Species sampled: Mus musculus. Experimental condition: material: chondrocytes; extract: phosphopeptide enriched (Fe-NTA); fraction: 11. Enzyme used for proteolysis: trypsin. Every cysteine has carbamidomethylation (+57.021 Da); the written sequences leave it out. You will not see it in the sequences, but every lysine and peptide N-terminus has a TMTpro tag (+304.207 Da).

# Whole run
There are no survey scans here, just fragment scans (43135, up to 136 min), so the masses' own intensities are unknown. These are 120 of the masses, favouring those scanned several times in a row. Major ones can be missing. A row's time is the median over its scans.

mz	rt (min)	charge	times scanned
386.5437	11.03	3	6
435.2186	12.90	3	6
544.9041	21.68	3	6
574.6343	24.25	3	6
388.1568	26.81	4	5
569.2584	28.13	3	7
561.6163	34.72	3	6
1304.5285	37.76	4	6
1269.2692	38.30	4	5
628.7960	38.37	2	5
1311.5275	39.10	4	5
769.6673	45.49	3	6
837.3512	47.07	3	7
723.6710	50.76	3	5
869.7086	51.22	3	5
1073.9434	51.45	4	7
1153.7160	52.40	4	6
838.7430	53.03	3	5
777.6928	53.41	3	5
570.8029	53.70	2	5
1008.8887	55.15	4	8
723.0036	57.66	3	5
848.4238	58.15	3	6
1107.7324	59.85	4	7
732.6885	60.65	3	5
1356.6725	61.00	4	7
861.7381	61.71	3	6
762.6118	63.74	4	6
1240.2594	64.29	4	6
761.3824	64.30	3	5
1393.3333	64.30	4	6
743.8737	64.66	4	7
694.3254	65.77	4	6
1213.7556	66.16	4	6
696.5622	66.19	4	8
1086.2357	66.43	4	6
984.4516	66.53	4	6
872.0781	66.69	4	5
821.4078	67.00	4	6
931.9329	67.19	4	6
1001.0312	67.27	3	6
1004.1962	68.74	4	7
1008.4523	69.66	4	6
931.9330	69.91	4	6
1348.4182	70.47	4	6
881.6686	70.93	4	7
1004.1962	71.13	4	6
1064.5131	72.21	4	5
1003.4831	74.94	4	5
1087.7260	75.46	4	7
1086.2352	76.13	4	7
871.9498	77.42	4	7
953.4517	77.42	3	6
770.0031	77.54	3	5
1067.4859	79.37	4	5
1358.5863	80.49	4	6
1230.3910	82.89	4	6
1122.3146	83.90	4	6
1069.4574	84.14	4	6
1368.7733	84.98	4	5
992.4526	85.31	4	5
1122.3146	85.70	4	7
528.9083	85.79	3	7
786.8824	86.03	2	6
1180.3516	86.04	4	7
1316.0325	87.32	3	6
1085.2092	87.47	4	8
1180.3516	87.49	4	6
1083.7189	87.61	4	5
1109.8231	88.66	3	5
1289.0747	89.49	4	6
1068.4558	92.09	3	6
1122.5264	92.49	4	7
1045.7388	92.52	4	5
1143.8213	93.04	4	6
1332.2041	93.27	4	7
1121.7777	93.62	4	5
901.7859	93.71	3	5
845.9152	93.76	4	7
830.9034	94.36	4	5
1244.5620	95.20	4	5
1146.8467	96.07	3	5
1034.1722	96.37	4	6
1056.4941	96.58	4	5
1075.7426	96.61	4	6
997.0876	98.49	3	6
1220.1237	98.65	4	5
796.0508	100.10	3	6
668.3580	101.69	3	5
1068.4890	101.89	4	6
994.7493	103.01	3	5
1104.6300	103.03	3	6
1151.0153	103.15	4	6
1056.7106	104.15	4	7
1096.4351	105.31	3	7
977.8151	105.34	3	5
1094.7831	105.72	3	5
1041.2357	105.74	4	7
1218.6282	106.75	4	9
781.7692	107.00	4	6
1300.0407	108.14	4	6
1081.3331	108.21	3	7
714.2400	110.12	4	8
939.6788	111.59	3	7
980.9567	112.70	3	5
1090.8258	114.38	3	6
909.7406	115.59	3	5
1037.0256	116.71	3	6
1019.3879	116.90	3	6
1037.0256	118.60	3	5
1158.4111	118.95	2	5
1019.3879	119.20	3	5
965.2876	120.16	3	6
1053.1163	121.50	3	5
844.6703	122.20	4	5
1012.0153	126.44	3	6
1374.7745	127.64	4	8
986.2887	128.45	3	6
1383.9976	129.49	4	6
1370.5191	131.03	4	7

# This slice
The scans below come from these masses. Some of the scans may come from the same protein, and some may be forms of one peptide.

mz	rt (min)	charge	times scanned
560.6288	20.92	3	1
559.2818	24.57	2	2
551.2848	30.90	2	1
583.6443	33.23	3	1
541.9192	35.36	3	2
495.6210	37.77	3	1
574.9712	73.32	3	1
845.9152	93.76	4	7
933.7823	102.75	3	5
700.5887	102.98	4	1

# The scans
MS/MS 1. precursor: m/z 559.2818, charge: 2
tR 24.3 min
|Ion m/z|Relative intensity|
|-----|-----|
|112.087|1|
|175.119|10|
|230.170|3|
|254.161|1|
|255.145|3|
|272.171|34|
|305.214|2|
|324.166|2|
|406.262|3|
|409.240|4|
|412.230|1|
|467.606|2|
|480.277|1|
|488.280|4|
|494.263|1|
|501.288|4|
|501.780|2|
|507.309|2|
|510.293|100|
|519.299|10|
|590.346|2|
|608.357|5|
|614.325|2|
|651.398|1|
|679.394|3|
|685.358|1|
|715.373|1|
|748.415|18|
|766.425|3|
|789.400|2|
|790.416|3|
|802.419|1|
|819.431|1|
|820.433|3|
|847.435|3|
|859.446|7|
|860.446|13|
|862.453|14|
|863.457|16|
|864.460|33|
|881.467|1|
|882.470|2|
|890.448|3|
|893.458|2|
Assignments: 175.119 is y1 +R; 272.171 is y2 +P; 406.262 is b1 +T; 507.309 is b2 +T; 608.357 is b3 +T; 679.394 is b4 +A; 254.161 is y2-H2O; 255.145 is y2-NH3; 412.230 is y4-H3PO4; 614.325 is y6-H3PO4; 590.346 is b3-H2O; 748.415 is b5-H3PO4; 651.398 is a4; 510.293 is precursor-H3PO4²⁺; 112.087 is imm. R-NH3; 305.214 is tag ion
Possible identities: {"TTTAS(ph)PR": "very strong, 99%"}

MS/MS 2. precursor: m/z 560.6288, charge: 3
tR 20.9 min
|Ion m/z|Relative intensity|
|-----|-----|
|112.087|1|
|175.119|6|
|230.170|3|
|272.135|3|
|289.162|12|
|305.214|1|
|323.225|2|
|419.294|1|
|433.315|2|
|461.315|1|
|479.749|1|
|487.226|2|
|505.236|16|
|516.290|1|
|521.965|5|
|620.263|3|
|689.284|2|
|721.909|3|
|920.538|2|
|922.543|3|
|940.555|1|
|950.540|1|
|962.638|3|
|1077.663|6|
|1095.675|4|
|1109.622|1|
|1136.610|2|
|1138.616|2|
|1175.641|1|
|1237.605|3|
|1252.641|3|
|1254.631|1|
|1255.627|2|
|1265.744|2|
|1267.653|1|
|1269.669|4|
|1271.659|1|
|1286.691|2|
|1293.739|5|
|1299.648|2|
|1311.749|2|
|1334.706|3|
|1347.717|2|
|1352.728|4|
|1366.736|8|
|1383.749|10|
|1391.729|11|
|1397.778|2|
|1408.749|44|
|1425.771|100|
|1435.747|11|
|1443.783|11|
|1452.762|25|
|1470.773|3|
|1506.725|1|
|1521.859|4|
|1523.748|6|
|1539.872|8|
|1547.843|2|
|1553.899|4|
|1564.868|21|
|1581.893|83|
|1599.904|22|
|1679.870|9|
Assignments: 175.119 is y1 +R; 289.162 is y2 +N; 505.236 is y4 +SE; 620.263 is y5 +D; 461.315 is b1 +R; 1175.641 is b4 +KS(ph)D; 272.135 is y2-NH3; 487.226 is y4-H2O; 689.284 is y6-H3PO4; 962.638 is b3-H3PO4; 1077.663 is b4-H3PO4; 1293.739 is b6-H3PO4; 1679.870 is precursor; 112.087 is imm. R-NH3; 305.214 is tag ion
Possible identities: {"RKS(ph)DSENR": "strong, 90%"}

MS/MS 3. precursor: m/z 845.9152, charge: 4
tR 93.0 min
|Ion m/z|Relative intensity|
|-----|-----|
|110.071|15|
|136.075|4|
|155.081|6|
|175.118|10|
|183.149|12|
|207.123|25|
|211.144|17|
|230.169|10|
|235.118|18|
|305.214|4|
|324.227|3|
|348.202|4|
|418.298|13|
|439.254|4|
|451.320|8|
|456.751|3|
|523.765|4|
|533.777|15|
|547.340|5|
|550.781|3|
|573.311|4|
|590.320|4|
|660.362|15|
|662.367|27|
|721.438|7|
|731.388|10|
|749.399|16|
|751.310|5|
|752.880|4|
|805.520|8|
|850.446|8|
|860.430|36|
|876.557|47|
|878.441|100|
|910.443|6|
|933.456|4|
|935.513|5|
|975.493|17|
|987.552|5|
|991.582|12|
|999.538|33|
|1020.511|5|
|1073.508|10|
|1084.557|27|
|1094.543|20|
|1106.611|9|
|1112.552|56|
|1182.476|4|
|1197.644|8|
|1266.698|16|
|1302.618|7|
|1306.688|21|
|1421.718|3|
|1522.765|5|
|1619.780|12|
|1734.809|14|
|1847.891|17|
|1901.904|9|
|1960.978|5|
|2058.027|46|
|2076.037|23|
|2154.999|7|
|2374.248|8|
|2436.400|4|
Assignments: 175.118 is y1 +R; 805.520 is y4 +PTK; 876.557 is y5 +A; 991.582 is y6 +D; 1106.611 is y7 +D; 1306.688 is y9 +AE; 1421.718 is y10 +D; 418.298 is b1 +I; 547.340 is b2 +E; 662.367 is b3 +D; 749.399 is b4 +S; 878.441 is b5 +E; 975.493 is b6 +P; 1112.552 is b7 +H; 752.880 is y11-H3PO4²⁺; 1619.780 is y12-H3PO4; 1734.809 is y13-H3PO4; 1847.891 is y14-H3PO4; 1960.978 is y15-H3PO4; 2058.027 is y16-H3PO4; 731.388 is b4-H2O; 860.430 is b5-H2O; 1094.543 is b7-H2O; 850.446 is a5; 1084.557 is a7; 183.149 is int. IP-CO; 207.123 is int. PH-CO; 211.144 is int. IP; 235.118 is int. PH; 324.227 is int. IPL; 348.202 is int. PHI; 439.254 is int. PLID; 110.071 is imm. H; 305.214 is tag ion
Possible identities: {"IEDSEPHIPLIDDT(ph)DAEDDAPTKR": "very strong, 99%"}

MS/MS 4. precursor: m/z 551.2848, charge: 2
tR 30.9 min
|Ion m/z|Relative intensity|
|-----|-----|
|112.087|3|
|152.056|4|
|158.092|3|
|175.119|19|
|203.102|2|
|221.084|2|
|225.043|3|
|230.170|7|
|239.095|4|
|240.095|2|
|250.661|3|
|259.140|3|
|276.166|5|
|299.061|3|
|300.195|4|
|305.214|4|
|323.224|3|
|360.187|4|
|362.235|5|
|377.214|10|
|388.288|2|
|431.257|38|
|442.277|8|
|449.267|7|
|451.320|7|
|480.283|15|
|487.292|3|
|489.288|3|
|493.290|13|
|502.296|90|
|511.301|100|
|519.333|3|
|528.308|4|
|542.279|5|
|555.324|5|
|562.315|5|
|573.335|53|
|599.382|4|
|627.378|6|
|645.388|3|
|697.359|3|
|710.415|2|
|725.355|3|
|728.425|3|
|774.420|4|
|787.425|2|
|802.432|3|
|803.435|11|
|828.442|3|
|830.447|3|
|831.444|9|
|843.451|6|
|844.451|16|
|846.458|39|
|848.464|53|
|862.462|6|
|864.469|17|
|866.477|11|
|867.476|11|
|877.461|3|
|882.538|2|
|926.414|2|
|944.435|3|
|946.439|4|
Assignments: 175.119 is y1 +R; 276.166 is y2 +T; 377.214 is y3 +T; 573.335 is y5 +PV; 362.235 is b1 +G; 725.355 is b4 +S(ph)PV; 158.092 is y1-NH3; 259.140 is y2-NH3; 360.187 is y3-NH3; 555.324 is y5-H2O; 431.257 is b2-H3PO4; 528.308 is b3-H3PO4; 627.378 is b4-H3PO4; 728.425 is b5-H3PO4; 697.359 is a4; 502.296 is precursor-H3PO4²⁺; 542.279 is precursor-H2O²⁺; 112.087 is imm. R-NH3; 305.214 is tag ion
Possible identities: {"GS(ph)PVTTR": "very strong, 99%"}

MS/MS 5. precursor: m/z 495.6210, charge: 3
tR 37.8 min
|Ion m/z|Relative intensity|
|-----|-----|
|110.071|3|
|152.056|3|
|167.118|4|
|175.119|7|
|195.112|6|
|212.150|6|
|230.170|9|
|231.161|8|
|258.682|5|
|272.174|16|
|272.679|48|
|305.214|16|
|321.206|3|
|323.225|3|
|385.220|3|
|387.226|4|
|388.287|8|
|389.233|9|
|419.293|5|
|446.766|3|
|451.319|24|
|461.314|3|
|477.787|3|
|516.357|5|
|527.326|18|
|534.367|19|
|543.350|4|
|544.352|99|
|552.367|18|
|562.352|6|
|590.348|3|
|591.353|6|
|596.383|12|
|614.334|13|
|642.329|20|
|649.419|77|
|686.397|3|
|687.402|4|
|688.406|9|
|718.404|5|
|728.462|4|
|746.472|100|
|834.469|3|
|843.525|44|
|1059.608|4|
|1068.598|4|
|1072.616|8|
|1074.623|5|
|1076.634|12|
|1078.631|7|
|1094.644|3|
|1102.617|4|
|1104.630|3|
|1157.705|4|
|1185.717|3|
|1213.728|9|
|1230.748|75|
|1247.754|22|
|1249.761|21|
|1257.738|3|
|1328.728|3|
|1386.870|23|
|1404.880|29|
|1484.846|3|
Assignments: 451.319 is y1 +K; 552.367 is y2 +T; 649.419 is y3 +P; 746.472 is y4 +P; 843.525 is y5 +P; 461.314 is b1 +R; 231.161 is b1²⁺; 642.329 is b2 +T(ph); 728.462 is y4-H2O; 544.352 is b2-H3PO4; 272.679 is b2-H3PO4²⁺; 321.206 is b3-H3PO4²⁺; 614.334 is a2; 1484.846 is precursor; 167.118 is int. PP-CO; 195.112 is int. PP; 305.214 is tag ion
Possible identities: {"RT(ph)PPPTK": "very strong, 99%"}

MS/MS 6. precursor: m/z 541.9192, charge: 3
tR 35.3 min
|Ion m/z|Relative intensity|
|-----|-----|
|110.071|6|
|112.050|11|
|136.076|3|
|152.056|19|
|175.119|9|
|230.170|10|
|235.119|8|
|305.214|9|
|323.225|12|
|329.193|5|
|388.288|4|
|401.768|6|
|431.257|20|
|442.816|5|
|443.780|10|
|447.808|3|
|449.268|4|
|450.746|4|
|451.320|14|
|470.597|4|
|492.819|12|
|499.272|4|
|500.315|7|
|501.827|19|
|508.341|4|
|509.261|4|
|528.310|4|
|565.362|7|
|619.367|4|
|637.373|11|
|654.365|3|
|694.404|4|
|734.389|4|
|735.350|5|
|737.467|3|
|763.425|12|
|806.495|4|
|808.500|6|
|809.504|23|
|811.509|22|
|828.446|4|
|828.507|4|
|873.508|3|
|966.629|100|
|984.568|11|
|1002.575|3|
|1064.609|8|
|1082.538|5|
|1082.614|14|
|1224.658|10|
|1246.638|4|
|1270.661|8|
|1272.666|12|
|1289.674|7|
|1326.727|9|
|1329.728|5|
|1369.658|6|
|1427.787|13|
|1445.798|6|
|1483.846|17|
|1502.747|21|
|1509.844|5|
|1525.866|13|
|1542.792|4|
Assignments: 451.320 is y1 +K; 508.341 is y2 +G; 565.362 is y3 +G; 694.404 is y4 +E; 763.425 is y5-H3PO4; 450.746 is y6-H3PO4²⁺; 499.272 is y7-H3PO4²⁺; 431.257 is b2-H3PO4; 528.310 is b3-H3PO4; 509.261 is precursor-H3PO4³⁺; 110.071 is imm. H; 305.214 is tag ion
Possible identities: {"GS(ph)PHS(ph)EGGK": "strong, 90%"}

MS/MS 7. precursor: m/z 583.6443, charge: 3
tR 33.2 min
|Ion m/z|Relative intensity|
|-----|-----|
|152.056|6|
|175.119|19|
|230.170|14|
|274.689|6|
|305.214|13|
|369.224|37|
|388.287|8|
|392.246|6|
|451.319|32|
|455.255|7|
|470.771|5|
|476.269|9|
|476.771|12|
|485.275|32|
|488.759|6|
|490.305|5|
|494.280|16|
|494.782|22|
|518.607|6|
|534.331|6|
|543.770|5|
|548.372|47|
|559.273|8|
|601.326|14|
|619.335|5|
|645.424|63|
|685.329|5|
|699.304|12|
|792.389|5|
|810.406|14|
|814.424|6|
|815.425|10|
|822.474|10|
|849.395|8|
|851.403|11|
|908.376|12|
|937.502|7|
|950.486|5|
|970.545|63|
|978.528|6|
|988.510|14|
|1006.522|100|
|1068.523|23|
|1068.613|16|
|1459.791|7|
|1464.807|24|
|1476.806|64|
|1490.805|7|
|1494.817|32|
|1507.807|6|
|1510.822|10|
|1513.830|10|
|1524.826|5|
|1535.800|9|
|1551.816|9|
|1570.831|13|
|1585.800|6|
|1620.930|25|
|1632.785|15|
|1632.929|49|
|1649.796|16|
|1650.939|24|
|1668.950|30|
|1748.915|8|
Assignments: 451.319 is y1 +K; 548.372 is y2 +P; 274.689 is y2²⁺; 645.424 is y3 +P; 937.502 is b7; 1006.522 is b8-H3PO4; 1748.915 is precursor; 305.214 is tag ion
Possible identities: {"GRSSSASS(ph)PPK": "weak, 55%", "other": "weak, 45%"}

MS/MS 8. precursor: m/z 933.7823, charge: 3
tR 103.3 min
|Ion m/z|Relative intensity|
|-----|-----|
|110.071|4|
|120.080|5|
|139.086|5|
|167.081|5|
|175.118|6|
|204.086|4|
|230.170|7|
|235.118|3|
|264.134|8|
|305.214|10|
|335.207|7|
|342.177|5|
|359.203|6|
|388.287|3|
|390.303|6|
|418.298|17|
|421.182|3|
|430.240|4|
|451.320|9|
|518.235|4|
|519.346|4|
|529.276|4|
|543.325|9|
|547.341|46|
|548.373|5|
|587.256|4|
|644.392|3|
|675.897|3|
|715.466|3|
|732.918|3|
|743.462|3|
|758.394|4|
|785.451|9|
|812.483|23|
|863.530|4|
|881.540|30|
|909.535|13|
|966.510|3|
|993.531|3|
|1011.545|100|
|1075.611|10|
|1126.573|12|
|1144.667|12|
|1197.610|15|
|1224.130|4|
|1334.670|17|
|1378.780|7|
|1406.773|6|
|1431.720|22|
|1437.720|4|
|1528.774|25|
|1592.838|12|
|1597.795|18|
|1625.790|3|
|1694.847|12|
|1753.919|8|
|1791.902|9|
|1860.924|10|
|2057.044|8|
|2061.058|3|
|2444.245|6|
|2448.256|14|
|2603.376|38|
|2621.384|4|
Assignments: 175.118 is y1 +R; 359.203 is y3 +PS; 430.240 is y4 +A; 543.325 is y5 +L; 785.451 is y7 +LE; 1011.545 is y9 +PE; 1126.573 is y10 +D; 1197.610 is y11 +A; 1334.670 is y12 +H; 1431.720 is y13 +P; 1528.774 is y14 +P; 418.298 is b1 +L; 547.341 is b2 +E; 644.392 is b3 +P; 743.462 is b4 +V; 342.177 is y3-NH3; 993.531 is y9-H2O; 1597.795 is y15-H3PO4; 1694.847 is y16-H3PO4; 1791.902 is y17-H3PO4; 812.483 is b5-H3PO4; 909.535 is b6-H3PO4; 390.303 is a1; 519.346 is a2; 715.466 is a4; 235.118 is int. PH; 421.182 is int. PHAD; 518.235 is int. PPHAD; 110.071 is imm. H; 305.214 is tag ion
Possible identities: {"LEPVS(ph)PPS(ph)PPHADPELELAPSR": "very strong, 99%"}

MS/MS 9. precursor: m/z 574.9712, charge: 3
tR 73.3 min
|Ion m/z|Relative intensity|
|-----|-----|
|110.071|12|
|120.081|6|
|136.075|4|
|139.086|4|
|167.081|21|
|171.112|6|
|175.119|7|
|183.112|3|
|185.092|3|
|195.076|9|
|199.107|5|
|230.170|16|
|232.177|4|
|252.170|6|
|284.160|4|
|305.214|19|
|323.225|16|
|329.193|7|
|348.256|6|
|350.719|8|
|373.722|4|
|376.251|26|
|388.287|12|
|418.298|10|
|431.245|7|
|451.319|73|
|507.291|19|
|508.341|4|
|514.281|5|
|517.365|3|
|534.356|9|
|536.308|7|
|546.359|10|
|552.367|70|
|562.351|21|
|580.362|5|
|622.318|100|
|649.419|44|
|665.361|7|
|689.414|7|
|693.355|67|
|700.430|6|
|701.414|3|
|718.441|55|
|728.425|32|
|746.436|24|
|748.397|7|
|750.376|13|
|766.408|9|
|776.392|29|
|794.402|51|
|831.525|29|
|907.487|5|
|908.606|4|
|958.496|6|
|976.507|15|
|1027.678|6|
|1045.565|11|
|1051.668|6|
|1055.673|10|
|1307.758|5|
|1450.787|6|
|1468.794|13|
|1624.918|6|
Assignments: 451.319 is y1 +K; 552.367 is y2 +T; 649.419 is y3 +P; 376.251 is b1 +A; 507.291 is b2 +M; 622.318 is b3 +D; 693.355 is b4 +A; 794.402 is b5 +T; 907.487 is b6 +L; 534.356 is y2-H2O; 718.441 is y4-H3PO4; 831.525 is y5-H3PO4; 776.392 is b5-H2O; 976.507 is b7-H3PO4; 348.256 is a1; 665.361 is a4; 766.408 is a5; 171.112 is int. PT-CO; 199.107 is int. PT; 305.214 is tag ion
Possible identities: {"AMDATLS(ph)PTK": "very strong, 99%"}

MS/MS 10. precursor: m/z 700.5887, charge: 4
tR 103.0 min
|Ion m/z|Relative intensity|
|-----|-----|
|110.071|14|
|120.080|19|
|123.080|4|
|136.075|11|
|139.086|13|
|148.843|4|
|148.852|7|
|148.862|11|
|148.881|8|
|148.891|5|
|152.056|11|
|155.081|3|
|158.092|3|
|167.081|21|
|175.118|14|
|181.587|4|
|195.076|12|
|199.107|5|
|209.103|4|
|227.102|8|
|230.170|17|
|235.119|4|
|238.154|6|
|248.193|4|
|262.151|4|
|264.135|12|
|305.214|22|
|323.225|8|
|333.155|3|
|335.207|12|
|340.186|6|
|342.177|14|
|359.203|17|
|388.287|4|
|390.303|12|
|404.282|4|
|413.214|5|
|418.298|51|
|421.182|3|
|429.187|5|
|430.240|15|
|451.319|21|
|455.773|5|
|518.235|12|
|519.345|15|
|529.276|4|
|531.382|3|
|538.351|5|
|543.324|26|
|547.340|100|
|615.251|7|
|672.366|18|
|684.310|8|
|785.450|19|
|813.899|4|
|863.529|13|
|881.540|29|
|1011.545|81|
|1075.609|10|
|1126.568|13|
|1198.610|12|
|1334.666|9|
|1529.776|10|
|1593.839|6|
Same neutral mass as scan 8, in a different charge state and at about the same time. Recurring here: scan 8's y1, y3, y4, y5, y7, y9, y10 and y12.
Assignments: 175.118 is y1 +R; 262.151 is y2 +S; 359.203 is y3 +P; 430.240 is y4 +A; 543.324 is y5 +L; 672.366 is y6 +E; 785.450 is y7 +L; 1011.545 is y9 +PE; 1126.568 is y10 +D; 1334.666 is y12 +HA; 418.298 is b1 +L; 547.340 is b2 +E; 158.092 is y1-NH3; 342.177 is y3-NH3; 413.214 is y4-NH3; 390.303 is a1; 519.345 is a2; 199.107 is int. EP-CO; 209.103 is int. HA; 227.102 is int. EP; 235.119 is int. PH; 340.186 is int. PEL; 421.182 is int. PHAD; 518.235 is int. PPHAD; 110.071 is imm. H; 305.214 is tag ion
Possible identities: {"LEPVS(ph)PPS(ph)PPHADPELELAPSR": "very strong, 99%"}

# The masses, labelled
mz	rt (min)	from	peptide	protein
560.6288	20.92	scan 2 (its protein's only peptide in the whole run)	RKS(ph)DSENR	Ap3b1 (rests on one peptide)
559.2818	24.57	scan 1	TTTAS(ph)PR	Macf1
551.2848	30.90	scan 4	GS(ph)PVTTR	Ncor2
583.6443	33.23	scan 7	GRSSSASS(ph)PPK (uncertain)	Mecp2, if the peptide is right
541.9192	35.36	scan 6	GS(ph)PHS(ph)EGGK	Ncor2
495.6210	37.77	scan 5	RT(ph)PPPTK	Mast2
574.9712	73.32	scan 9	AMDATLS(ph)PTK	Macf1
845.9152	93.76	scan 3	IEDSEPHIPLIDDT(ph)DAEDDAPTKR	Atp2b1
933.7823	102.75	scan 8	LEPVS(ph)PPS(ph)PPHADPELELAPSR	Ncor2
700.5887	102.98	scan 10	LEPVS(ph)PPS(ph)PPHADPELELAPSR	Ncor2

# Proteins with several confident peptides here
- Scans 1 and 9: 2 peptides of Microtubule-actin cross-linking factor 1, isoforms 1/2/3/4 (Macf1, Q9QXZ0). These scans cover residues 4452-4461 and 7342-7348 of its 7354 residues.
- Scans 4, 6, 8 and 10: 3 peptides of Nuclear receptor corepressor 2 (Ncor2, Q9WU42). These scans cover residues 145-166, 1527-1533 and 2151-2159 of its 2472 residues.